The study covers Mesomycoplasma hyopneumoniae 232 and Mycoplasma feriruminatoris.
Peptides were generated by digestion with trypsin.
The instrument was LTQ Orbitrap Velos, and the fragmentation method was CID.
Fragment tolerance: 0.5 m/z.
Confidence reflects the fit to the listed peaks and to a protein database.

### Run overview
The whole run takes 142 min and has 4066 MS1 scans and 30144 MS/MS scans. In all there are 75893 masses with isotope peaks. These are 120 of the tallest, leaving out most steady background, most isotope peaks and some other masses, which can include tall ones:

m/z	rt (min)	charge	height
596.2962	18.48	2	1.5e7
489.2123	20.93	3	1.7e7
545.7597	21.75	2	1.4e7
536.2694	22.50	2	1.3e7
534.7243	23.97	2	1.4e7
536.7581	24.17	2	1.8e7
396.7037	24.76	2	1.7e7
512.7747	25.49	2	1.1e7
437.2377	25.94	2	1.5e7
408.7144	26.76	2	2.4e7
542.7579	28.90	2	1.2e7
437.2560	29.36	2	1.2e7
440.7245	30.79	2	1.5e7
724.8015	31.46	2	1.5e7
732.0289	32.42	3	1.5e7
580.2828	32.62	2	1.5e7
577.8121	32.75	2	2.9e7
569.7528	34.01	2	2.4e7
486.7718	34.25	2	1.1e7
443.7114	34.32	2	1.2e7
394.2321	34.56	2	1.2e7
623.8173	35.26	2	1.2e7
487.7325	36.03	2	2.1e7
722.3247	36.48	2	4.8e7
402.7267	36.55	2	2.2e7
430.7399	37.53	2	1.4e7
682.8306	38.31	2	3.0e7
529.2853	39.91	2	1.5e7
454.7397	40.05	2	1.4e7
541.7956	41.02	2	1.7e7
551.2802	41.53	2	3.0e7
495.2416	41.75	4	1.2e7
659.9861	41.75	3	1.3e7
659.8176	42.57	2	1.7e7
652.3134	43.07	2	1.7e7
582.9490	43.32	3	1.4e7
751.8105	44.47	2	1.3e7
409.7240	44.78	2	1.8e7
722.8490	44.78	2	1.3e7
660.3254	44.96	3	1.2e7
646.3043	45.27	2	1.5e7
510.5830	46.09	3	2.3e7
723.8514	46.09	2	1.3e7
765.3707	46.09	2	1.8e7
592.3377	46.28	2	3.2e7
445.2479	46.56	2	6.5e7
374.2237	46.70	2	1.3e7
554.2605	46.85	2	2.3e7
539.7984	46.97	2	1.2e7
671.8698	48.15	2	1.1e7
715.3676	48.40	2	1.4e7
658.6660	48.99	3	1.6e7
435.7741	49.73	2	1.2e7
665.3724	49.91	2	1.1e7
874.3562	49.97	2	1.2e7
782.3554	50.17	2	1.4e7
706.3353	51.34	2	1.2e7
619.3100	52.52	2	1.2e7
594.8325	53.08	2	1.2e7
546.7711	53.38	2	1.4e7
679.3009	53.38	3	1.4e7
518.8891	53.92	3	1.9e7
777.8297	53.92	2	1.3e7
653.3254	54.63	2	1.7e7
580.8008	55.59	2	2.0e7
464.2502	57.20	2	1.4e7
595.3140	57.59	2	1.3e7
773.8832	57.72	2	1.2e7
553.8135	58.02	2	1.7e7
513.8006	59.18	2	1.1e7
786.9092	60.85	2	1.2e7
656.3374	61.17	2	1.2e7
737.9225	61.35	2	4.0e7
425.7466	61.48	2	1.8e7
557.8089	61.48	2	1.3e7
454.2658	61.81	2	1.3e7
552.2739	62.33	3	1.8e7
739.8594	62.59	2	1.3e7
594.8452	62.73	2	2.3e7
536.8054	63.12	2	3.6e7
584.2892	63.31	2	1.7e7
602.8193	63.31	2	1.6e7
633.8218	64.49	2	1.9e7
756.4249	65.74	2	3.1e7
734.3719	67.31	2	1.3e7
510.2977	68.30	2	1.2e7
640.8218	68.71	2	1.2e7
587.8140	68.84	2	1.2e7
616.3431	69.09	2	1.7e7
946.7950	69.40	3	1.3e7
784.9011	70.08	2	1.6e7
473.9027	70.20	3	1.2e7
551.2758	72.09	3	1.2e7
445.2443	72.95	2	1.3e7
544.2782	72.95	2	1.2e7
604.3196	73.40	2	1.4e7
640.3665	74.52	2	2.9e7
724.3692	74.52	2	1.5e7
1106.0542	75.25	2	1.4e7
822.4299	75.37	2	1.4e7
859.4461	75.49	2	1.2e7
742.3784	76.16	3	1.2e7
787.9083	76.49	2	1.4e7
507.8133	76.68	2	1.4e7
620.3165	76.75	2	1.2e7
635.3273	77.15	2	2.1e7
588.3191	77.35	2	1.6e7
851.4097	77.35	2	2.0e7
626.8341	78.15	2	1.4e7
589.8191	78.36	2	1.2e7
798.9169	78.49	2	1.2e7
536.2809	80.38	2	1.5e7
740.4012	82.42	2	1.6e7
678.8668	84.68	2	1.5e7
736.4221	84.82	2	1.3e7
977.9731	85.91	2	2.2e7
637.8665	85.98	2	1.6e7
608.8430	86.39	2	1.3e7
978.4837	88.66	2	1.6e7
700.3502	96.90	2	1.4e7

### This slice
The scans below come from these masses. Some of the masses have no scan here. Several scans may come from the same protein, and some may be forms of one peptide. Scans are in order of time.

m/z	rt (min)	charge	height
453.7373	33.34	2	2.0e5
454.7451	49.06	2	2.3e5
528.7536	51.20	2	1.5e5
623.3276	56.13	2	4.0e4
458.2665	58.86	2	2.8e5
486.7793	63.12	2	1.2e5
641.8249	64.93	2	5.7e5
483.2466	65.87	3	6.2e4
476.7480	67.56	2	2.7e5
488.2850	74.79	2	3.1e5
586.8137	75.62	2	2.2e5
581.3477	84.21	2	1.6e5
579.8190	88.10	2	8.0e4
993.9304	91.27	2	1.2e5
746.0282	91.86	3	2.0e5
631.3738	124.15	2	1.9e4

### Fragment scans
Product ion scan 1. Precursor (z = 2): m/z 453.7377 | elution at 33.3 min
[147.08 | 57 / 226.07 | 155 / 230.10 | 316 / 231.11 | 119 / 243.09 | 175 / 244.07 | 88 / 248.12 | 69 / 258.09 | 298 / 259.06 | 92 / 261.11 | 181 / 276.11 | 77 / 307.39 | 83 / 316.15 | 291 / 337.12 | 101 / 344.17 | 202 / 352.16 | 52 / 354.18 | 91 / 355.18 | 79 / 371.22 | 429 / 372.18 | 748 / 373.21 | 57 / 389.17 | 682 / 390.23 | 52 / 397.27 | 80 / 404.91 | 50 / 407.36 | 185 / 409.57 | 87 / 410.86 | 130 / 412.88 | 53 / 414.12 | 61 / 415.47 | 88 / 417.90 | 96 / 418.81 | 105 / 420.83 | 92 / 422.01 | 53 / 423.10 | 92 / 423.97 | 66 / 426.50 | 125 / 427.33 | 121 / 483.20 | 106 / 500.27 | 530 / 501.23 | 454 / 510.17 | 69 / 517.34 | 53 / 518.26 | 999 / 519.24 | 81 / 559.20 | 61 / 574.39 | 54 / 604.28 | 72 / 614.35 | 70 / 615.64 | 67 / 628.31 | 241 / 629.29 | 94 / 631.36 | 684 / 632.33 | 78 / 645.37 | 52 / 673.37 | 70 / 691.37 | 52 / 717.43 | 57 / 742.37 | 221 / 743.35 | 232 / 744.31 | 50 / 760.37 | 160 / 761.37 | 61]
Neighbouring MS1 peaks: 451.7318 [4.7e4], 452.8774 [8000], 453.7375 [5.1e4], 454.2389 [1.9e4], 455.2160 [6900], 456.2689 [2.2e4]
Ranked matches:
- QFLEQNK | very high, 98%
Peak assignments:
y1: 147.08
y2-H2O: 243.09
a2: 248.12
b2-H2O: 258.09
y2: 261.11
b2: 276.11
y5²⁺: 316.15
y3-H2O or b3-H2O: 371.22
b3-NH3 or y3-NH3: 372.18
y3 or b3: 389.17
b4-H2O: 500.27
y4: 518.26
y4 13C: 519.24
y5-NH3: 614.35
b5-H2O: 628.31
y5: 631.36
y5 13C: 632.33
b6-H2O: 742.37
b6-NH3: 743.35
b6-NH3 13C: 744.31
b6: 760.37

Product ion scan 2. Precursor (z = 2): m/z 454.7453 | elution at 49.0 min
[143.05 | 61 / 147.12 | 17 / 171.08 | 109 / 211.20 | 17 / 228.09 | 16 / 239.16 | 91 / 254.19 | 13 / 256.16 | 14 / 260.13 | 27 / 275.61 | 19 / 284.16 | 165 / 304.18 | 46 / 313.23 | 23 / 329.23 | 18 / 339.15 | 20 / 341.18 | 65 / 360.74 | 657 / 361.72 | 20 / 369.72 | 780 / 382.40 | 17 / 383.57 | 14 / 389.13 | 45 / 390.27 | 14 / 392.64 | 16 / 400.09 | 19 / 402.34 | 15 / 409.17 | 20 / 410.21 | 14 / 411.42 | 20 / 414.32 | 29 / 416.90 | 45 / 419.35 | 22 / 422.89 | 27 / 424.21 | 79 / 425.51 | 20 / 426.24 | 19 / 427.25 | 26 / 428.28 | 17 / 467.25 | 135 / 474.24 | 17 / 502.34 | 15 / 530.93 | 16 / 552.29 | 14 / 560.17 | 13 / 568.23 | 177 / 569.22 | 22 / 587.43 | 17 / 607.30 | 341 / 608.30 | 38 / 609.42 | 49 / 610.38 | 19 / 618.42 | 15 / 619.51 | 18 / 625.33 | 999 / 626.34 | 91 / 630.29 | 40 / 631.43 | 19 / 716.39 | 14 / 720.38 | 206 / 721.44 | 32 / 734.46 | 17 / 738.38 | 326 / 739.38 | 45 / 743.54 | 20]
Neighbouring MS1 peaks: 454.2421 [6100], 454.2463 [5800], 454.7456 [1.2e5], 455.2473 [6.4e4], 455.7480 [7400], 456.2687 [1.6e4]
Ranked matches:
- GLIGTYER | very high, 99%
Peak assignments:
a2: 143.05
b2: 171.08
b3: 284.16
y2: 304.18
b4: 341.18
y6-H2O²⁺: 360.74
y6²⁺: 369.72
a5: 414.32
b5-H2O: 424.21
y3: 467.25
y4: 568.23
y4 13C: 569.22
y5: 625.33
y5 13C: 626.34
y6-H2O: 720.38
y6: 738.38
y6 13C: 739.38

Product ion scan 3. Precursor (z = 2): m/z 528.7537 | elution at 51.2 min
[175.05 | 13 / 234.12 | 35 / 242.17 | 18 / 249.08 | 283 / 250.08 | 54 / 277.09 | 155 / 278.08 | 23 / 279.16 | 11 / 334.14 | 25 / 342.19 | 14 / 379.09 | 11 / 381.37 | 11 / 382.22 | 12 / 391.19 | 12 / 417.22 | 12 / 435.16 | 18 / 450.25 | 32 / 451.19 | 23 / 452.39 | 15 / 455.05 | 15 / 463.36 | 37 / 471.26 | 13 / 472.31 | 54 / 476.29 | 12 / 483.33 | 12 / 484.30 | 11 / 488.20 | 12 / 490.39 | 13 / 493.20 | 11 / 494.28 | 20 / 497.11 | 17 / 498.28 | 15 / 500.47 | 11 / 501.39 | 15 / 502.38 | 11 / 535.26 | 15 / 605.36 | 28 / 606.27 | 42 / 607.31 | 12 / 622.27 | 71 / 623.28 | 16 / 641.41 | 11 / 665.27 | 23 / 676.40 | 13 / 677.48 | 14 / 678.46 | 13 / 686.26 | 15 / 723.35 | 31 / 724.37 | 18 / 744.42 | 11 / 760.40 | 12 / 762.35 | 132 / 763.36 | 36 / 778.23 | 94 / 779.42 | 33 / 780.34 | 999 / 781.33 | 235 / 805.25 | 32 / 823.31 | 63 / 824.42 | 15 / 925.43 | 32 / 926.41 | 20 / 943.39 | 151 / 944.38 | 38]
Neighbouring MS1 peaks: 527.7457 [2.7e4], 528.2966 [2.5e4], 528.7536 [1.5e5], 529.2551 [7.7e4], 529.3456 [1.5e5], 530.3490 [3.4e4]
Ranked matches:
- IYGTSWDSK | very high, 99%
Peak assignments:
y2: 234.12
a2: 249.08
b2: 277.09
b3: 334.14
y8²⁺: 472.31
a5: 494.28
y5-NH3: 605.36
y5: 622.27
y5 13C: 623.28
y6: 723.35
y6 13C: 724.37
y7-H2O: 762.35
y7: 780.34
y7 13C: 781.33
b7-H2O: 805.25
b7: 823.31
b7 13C: 824.42
y8-H2O: 925.43
y8: 943.39
y8 13C: 944.38

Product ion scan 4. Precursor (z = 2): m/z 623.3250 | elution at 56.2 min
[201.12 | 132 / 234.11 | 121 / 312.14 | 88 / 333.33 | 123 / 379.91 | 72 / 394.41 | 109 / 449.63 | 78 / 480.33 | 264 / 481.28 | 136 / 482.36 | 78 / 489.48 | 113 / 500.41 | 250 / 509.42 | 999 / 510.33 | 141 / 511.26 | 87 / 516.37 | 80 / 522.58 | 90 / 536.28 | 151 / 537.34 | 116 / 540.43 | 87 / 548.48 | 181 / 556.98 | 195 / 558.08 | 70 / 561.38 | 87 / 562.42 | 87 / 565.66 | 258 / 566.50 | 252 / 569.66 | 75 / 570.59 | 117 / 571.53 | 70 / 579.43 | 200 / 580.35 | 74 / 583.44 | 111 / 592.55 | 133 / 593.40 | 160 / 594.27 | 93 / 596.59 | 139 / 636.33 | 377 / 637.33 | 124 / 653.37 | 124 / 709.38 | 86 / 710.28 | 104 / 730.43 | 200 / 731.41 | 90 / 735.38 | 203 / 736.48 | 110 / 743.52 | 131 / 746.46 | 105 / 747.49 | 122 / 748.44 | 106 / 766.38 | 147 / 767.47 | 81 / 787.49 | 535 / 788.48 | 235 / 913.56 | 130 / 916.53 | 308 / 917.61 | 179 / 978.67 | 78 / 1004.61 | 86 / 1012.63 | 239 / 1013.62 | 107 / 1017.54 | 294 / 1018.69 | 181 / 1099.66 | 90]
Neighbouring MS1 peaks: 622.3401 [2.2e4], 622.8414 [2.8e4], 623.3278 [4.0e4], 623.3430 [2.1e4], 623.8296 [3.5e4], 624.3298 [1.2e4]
Ranked matches:
- DLTEGHIFVSK | very high, 99%
Peak assignments:
a2: 201.12
y2: 234.11
b3-H2O: 312.14
y3: 333.33
y7²⁺: 394.41
y8-H2O²⁺: 449.63
y4: 480.33
y9²⁺: 509.42
b5: 516.37
y5: 593.40
b6: 653.37
y6: 730.43
y6 13C: 731.41
b7: 766.38
b7 13C: 767.47
y7: 787.49
y7 13C: 788.48
b8: 913.56
y8: 916.53
y8 13C: 917.61
b9: 1012.63
b9 13C: 1013.62
y9: 1017.54
y9 13C: 1018.69
b10: 1099.66

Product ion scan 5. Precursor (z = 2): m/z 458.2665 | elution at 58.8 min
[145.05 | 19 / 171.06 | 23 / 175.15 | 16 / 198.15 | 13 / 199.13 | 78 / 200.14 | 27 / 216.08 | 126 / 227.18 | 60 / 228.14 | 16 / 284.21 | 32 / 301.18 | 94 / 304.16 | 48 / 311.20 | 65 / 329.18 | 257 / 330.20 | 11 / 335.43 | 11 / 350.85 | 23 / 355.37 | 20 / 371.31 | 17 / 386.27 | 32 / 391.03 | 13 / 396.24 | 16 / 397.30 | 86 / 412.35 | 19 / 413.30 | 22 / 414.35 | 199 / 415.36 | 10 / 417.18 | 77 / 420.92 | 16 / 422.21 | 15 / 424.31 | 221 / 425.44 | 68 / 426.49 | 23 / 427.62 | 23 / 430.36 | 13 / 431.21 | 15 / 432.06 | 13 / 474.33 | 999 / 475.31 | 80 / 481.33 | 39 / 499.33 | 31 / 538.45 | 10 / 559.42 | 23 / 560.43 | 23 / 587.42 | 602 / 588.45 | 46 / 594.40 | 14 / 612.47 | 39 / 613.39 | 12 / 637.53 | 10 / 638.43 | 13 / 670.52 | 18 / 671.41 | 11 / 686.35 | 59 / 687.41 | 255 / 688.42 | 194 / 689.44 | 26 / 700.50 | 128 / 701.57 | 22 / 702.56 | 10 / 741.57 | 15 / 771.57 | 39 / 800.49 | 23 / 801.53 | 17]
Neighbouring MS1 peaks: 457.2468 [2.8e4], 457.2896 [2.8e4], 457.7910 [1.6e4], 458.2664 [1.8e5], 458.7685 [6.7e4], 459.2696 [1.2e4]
Ranked matches:
- SGALLGLER | very high, 99%
Peak assignments:
b3-NH3: 199.13
b3: 216.08
a4: 301.18
y2: 304.16
b4-H2O: 311.20
b4: 329.18
y6²⁺: 350.85
y7²⁺: 386.27
a5: 414.35
y3: 417.18
b5-H2O: 424.31
b5-H2O 13C: 425.44
y4: 474.33
y4 13C: 475.31
b6-H2O: 481.33
b6: 499.33
y5: 587.42
y5 13C: 588.45
b7: 612.47
b7 13C: 613.39
y6: 700.50
y6 13C: 701.57
y7: 771.57

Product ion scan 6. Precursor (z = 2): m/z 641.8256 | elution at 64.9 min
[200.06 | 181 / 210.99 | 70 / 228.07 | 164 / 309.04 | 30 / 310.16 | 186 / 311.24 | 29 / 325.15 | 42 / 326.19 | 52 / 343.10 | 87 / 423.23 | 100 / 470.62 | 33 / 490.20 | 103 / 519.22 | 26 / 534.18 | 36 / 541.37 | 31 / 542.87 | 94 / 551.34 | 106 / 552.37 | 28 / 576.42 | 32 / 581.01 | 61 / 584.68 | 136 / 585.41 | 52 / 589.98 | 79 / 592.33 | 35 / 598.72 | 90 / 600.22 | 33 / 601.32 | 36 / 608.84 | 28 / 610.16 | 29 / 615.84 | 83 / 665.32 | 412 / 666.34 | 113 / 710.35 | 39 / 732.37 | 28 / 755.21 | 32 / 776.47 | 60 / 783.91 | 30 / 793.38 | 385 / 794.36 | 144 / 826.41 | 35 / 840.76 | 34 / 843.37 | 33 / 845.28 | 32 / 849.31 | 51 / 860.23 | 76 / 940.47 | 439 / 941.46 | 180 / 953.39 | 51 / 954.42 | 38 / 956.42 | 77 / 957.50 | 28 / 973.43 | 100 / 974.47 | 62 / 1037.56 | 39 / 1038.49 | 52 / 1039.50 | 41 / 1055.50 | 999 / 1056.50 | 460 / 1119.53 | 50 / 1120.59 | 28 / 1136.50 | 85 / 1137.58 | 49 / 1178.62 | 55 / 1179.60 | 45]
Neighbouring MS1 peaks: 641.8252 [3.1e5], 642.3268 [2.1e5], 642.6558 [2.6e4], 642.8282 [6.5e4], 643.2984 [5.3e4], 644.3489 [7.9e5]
Ranked matches:
- NLDFQNQIYK | very high, 99%
Peak assignments:
a2: 200.06
b2-NH3: 210.99
b2: 228.07
y2: 310.16
b3-H2O: 325.15
b3-NH3: 326.19
b3: 343.10
y3: 423.23
b4: 490.20
y4-NH3: 534.18
y4: 551.34
y4 13C: 552.37
y9²⁺: 584.68
b5-H2O: 600.22
b5-NH3: 601.32
y5: 665.32
y5 13C: 666.34
b6: 732.37
y6: 793.38
y6 13C: 794.36
b7-NH3: 843.37
b7: 860.23
y7: 940.47
y7 13C: 941.46
b8-NH3: 956.42
b8-NH3 13C: 957.50
b8: 973.43
b8 13C: 974.47
y8-H2O: 1037.56
y8-NH3: 1038.49
y8-NH3 13C: 1039.50
y8: 1055.50
y8 13C: 1056.50
b9-NH3: 1119.53
b9-NH3 13C: 1120.59
b9: 1136.50
b9 13C: 1137.58

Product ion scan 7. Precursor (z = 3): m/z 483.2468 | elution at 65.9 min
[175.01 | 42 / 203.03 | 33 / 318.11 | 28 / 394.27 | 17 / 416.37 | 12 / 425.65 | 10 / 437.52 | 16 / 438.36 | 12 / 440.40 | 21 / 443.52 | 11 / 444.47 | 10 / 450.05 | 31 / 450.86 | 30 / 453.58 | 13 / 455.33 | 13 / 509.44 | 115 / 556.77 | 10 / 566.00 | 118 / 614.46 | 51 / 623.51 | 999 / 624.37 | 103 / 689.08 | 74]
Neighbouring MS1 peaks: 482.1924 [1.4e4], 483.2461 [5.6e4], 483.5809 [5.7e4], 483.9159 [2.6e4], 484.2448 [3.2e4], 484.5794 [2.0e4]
Ranked matches:
- AMDLTEGHIFVSK | high, 90%
Peak assignments:
a2: 175.01
b2: 203.03
b3: 318.11
y9²⁺: 509.44
y10²⁺: 566.00
y11-H2O²⁺: 614.46
y11²⁺: 623.51
y12²⁺: 689.08

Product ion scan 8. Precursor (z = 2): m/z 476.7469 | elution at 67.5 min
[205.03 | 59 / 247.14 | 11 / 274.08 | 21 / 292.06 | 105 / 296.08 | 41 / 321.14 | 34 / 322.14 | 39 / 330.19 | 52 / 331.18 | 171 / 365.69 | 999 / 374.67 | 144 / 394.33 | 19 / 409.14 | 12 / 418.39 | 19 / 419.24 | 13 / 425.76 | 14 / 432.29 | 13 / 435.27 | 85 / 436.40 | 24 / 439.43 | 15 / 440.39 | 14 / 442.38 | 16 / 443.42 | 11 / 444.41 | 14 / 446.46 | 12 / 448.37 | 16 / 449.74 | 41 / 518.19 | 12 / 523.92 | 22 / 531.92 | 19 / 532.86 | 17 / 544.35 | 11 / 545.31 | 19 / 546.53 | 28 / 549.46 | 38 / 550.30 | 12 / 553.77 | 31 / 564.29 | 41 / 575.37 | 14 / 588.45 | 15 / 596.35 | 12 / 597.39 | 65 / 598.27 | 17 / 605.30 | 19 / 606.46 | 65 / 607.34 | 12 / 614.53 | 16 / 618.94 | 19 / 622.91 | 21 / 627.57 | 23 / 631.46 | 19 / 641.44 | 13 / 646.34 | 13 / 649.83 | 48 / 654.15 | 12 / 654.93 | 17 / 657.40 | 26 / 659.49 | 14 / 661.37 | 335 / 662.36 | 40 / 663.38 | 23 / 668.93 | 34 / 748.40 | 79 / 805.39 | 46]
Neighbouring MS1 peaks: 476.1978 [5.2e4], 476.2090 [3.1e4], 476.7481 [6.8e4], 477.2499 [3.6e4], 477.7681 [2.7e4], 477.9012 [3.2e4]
Ranked matches:
- FGSPELFR | very high, 98%
Peak assignments:
b2: 205.03
b3-H2O: 274.08
b3: 292.06
y2: 322.14
y5²⁺: 331.18
y6-H2O²⁺: 365.69
y6²⁺: 374.67
y3: 435.27
y3 13C: 436.40
y4: 564.29
y5: 661.37
y5 13C: 662.36
y6: 748.40
y7: 805.39

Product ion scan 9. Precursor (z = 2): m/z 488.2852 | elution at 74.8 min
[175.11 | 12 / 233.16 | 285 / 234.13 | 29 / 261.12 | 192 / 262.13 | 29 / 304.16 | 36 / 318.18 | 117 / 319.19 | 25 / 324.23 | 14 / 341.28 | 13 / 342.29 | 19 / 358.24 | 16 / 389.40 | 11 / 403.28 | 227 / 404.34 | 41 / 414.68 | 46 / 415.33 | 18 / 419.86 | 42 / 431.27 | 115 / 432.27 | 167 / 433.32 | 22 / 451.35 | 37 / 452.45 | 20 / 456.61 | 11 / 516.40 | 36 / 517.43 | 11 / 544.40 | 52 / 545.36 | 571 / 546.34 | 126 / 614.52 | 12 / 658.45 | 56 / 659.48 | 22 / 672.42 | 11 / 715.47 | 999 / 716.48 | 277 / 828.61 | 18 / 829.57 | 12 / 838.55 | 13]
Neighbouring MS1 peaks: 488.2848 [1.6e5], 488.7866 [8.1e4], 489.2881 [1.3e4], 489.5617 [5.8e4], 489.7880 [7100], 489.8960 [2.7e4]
Ranked matches:
- FLGILQER | very high, 99%
Peak assignments:
a2: 233.16
b2: 261.12
y2: 304.16
b3: 318.18
a4: 403.28
b4: 431.27
y3: 432.27
y3 13C: 433.32
a5: 516.40
b5: 544.40
y4: 545.36
y4 13C: 546.34
y5: 658.45
y5 13C: 659.48
b6: 672.42
y6: 715.47
y6 13C: 716.48

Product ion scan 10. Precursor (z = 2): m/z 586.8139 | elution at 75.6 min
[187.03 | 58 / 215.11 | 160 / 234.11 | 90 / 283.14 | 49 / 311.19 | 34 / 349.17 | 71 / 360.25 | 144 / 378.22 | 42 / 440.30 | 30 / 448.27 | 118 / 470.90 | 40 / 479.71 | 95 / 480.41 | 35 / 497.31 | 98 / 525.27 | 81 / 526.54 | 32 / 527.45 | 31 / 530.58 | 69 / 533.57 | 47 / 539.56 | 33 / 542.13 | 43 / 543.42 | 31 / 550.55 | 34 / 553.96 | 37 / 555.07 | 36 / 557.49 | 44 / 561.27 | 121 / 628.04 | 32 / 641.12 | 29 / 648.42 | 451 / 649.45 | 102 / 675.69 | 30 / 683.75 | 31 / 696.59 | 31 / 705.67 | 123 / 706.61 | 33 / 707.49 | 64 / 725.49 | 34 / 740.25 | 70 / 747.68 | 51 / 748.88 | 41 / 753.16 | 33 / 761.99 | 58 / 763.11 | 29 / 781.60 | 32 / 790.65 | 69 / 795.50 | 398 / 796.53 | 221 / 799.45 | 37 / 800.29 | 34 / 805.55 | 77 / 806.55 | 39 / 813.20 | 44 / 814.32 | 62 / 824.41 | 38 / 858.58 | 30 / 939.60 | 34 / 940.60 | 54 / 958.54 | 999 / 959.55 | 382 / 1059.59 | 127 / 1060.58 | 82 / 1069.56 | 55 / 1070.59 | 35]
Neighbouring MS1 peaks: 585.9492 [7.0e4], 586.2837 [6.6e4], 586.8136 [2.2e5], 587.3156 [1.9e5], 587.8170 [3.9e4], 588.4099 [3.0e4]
Ranked matches:
- ITYFSIVDSK | very high, 99%
Peak assignments:
b2: 215.11
y2: 234.11
y3: 349.17
b3-H2O: 360.25
b3: 378.22
y4: 448.27
y8²⁺: 479.71
a4: 497.31
b4: 525.27
y5-H2O: 543.42
y5: 561.27
y6: 648.42
y6 13C: 649.45
b6-H2O: 707.49
b6: 725.49
y7: 795.50
y7 13C: 796.53
b7: 824.41
b8: 939.60
y8: 958.54
y8 13C: 959.55
y9: 1059.59
y9 13C: 1060.58

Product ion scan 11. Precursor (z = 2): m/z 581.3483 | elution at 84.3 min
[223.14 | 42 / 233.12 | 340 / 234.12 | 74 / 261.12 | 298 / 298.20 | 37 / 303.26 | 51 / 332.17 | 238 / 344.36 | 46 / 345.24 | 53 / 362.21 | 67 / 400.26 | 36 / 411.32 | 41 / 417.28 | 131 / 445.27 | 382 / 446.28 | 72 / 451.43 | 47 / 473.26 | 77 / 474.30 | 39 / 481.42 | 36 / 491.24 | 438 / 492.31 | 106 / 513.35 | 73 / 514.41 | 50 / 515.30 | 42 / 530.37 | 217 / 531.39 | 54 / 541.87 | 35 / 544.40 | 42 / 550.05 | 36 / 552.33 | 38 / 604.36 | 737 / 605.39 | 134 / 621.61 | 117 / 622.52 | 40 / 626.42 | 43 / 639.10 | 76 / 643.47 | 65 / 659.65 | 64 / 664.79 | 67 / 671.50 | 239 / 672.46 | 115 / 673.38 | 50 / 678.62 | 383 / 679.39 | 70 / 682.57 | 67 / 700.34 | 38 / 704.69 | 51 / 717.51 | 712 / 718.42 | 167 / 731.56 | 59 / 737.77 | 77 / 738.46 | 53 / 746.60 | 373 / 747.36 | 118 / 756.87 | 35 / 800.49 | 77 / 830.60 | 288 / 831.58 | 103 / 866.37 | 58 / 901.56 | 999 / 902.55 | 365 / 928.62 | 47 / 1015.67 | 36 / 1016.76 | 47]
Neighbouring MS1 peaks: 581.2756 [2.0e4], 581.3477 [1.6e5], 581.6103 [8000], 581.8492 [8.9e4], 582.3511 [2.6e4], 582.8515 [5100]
Ranked matches:
- FIALLLEQSK | very high, 99%
Peak assignments:
a2: 233.12
y2: 234.12
b2: 261.12
b3: 332.17
y3-NH3: 345.24
y3: 362.21
a4: 417.28
b4: 445.27
b4 13C: 446.28
y4-H2O: 473.26
y4: 491.24
y4 13C: 492.31
a5: 530.37
y5: 604.36
y5 13C: 605.39
a6: 643.47
b6: 671.50
b6 13C: 672.46
y6: 717.51
y6 13C: 718.42
b7: 800.49
y7: 830.60
y7 13C: 831.58
y8: 901.56
y8 13C: 902.55
b8: 928.62
b9: 1015.67

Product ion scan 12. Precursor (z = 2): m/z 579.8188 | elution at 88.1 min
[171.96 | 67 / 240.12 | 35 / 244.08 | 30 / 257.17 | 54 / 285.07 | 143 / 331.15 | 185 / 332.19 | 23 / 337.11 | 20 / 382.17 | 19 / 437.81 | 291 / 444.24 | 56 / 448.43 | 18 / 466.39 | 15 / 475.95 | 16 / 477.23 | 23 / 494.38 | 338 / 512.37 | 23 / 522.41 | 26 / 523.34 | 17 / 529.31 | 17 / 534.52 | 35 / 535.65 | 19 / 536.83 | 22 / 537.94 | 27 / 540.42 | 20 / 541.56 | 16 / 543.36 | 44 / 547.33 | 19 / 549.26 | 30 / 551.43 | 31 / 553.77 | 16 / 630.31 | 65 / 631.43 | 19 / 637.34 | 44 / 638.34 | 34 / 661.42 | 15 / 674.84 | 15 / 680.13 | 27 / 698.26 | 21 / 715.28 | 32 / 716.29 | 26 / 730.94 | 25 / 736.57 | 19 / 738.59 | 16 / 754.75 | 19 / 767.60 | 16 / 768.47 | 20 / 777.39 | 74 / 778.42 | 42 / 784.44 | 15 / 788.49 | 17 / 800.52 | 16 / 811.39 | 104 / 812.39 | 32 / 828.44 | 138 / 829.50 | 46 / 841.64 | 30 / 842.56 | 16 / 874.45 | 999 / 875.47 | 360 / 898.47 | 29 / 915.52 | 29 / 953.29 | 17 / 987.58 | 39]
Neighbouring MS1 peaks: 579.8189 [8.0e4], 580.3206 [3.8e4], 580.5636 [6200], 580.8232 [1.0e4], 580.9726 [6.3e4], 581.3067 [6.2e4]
Ranked matches:
- GNLPFWISPK | very high, 99%
Peak assignments:
b2: 171.96
y2: 244.08
a3: 257.17
b3: 285.07
y3: 331.15
y7²⁺: 437.81
y4: 444.24
y8²⁺: 494.38
y9²⁺: 551.43
y5: 630.31
y5 13C: 631.43
b6-NH3: 698.26
b6: 715.28
y6: 777.39
y6 13C: 778.42
b7-NH3: 811.39
b7-NH3 13C: 812.39
b7: 828.44
b7 13C: 829.50
y7: 874.45
y7 13C: 875.47
b8-NH3: 898.47
b8: 915.52
y8: 987.58

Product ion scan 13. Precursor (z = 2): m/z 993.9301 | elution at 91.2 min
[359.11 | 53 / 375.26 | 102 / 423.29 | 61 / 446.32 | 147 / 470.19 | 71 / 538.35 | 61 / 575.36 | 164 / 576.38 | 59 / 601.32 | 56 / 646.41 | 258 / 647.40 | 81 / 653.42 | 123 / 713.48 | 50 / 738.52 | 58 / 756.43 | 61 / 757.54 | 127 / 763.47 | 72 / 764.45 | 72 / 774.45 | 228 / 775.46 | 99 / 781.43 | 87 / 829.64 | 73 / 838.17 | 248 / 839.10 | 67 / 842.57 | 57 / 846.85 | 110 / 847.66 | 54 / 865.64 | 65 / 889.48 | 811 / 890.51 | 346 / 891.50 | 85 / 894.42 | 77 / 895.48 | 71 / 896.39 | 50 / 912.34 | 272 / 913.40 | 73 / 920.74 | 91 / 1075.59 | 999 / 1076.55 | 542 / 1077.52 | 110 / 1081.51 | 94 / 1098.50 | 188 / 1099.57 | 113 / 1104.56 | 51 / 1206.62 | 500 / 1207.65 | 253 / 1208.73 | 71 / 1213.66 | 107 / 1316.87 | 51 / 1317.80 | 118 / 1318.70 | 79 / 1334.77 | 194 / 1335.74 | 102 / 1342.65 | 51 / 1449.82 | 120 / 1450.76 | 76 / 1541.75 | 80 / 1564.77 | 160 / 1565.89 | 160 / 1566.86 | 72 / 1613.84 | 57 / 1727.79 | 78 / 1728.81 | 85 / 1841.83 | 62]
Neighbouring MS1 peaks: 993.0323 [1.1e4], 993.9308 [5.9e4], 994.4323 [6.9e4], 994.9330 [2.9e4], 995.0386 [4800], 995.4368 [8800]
Ranked matches:
- FFQDDQMWDQAEADLK | very high, 99%
Peak assignments:
y3: 375.26
b3: 423.29
y4: 446.32
y5: 575.36
y5 13C: 576.38
y6: 646.41
y6 13C: 647.40
b5: 653.42
y7-H2O: 756.43
y7-NH3: 757.54
b6-H2O: 763.47
y7: 774.45
y7 13C: 775.46
b6: 781.43
y14-H2O²⁺: 838.17
y14²⁺: 846.85
y8: 889.48
y8 13C: 890.51
b7-H2O: 894.42
b7: 912.34
b7 13C: 913.40
y15²⁺: 920.74
y9: 1075.59
y9 13C: 1076.55
b8-NH3: 1081.51
b8: 1098.50
b8 13C: 1099.57
y10: 1206.62
y10 13C: 1207.65
b9: 1213.66
y11: 1334.77
y11 13C: 1335.74
y12: 1449.82
y12 13C: 1450.76
b12: 1541.75
y13: 1564.77
y13 13C: 1565.89
b14: 1727.79
b14 13C: 1728.81

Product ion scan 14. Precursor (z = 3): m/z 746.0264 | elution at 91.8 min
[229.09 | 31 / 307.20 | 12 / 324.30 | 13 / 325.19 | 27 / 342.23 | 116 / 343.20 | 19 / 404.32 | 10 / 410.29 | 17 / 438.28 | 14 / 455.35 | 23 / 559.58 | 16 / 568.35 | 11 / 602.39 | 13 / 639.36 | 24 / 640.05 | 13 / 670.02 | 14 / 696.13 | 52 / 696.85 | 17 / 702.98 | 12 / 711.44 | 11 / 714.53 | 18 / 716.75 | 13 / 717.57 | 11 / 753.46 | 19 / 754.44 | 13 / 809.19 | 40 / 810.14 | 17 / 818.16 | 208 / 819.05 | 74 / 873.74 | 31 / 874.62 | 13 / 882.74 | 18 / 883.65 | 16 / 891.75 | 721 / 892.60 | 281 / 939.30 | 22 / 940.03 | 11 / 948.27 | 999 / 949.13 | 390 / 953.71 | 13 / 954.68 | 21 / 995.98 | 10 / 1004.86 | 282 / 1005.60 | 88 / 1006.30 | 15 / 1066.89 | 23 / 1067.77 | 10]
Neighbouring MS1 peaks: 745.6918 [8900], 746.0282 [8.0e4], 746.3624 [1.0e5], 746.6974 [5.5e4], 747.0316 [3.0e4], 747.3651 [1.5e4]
Ranked matches:
- NNILFEDLC[Carbamidomethyl]YGNHLESLGK | very high, 99%
Peak assignments:
b2: 229.09
b3-NH3: 325.19
b3: 342.23
b4: 455.35
y11²⁺: 639.36
y12²⁺: 696.13
y14²⁺: 818.16
y15²⁺: 891.75
y16²⁺: 948.27
y9: 954.68
y17²⁺: 1004.86

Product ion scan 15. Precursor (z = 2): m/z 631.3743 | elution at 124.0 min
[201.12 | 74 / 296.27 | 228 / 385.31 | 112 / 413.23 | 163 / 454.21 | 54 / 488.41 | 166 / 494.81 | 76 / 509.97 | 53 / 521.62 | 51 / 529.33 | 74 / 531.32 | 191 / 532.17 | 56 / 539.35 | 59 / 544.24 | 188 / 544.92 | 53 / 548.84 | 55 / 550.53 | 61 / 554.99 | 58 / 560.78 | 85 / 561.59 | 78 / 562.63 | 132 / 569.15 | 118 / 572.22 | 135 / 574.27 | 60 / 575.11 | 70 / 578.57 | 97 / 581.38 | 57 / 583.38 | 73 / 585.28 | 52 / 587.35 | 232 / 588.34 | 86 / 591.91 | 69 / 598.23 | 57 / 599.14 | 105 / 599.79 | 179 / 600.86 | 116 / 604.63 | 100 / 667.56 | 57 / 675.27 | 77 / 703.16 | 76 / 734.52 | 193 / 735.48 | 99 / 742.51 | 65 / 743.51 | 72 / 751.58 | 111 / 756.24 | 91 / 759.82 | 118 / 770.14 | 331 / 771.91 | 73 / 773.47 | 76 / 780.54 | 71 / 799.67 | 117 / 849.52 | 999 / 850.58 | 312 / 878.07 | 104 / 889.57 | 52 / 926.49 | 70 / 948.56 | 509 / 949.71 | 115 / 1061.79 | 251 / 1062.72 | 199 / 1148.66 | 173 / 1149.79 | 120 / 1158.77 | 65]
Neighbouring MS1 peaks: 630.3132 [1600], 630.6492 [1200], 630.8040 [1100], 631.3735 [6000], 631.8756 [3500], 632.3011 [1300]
Ranked matches:
- ISLVDFVDLLK | very high, 99%
Peak assignments:
b2: 201.12
b3-H2O: 296.27
a4: 385.31
b4: 413.23
y4: 488.41
y9²⁺: 531.32
y5: 587.35
y5 13C: 588.34
b6: 675.27
y6: 734.52
y6 13C: 735.48
y7: 849.52
y7 13C: 850.58
b8: 889.57
y8: 948.56
y8 13C: 949.71
y9: 1061.79
y9 13C: 1062.72
y10: 1148.66
y10 13C: 1149.79

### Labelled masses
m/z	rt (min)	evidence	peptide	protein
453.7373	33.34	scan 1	QFLEQNK	thrS
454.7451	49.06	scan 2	GLIGTYER	thrS
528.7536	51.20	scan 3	IYGTSWDSK	thrS
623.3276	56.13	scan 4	DLTEGHIFVSK	thrS
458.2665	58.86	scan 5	SGALLGLER	thrS
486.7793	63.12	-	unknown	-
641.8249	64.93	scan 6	NLDFQNQIYK	thrS
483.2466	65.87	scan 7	AMDLTEGHIFVSK	thrS
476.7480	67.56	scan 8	FGSPELFR	thrS
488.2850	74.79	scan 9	FLGILQER	thrS
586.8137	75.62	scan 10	ITYFSIVDSK	thrS
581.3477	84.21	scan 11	FIALLLEQSK	thrS
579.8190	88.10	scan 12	GNLPFWISPK	thrS
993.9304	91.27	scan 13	FFQDDQMWDQAEADLK	thrS
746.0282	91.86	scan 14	NNILFEDLC[Carbamidomethyl]YGNHLESLGK	thrS
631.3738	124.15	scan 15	ISLVDFVDLLK	thrS

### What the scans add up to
- Scans 1, 2, 3, 4, 5, 6, 7, 8, 9, 10, 11, 12, 13, 14 and 15: 15 peptides of Threonine--tRNA ligase (thrS, Q5ZZU9, Mesomycoplasma hyopneumoniae). These scans cover residues 79-88, 102-130, 156-164, 170-177, 307-315, 318-330, 371-393, 457-484 and 555-573 of its 579 residues.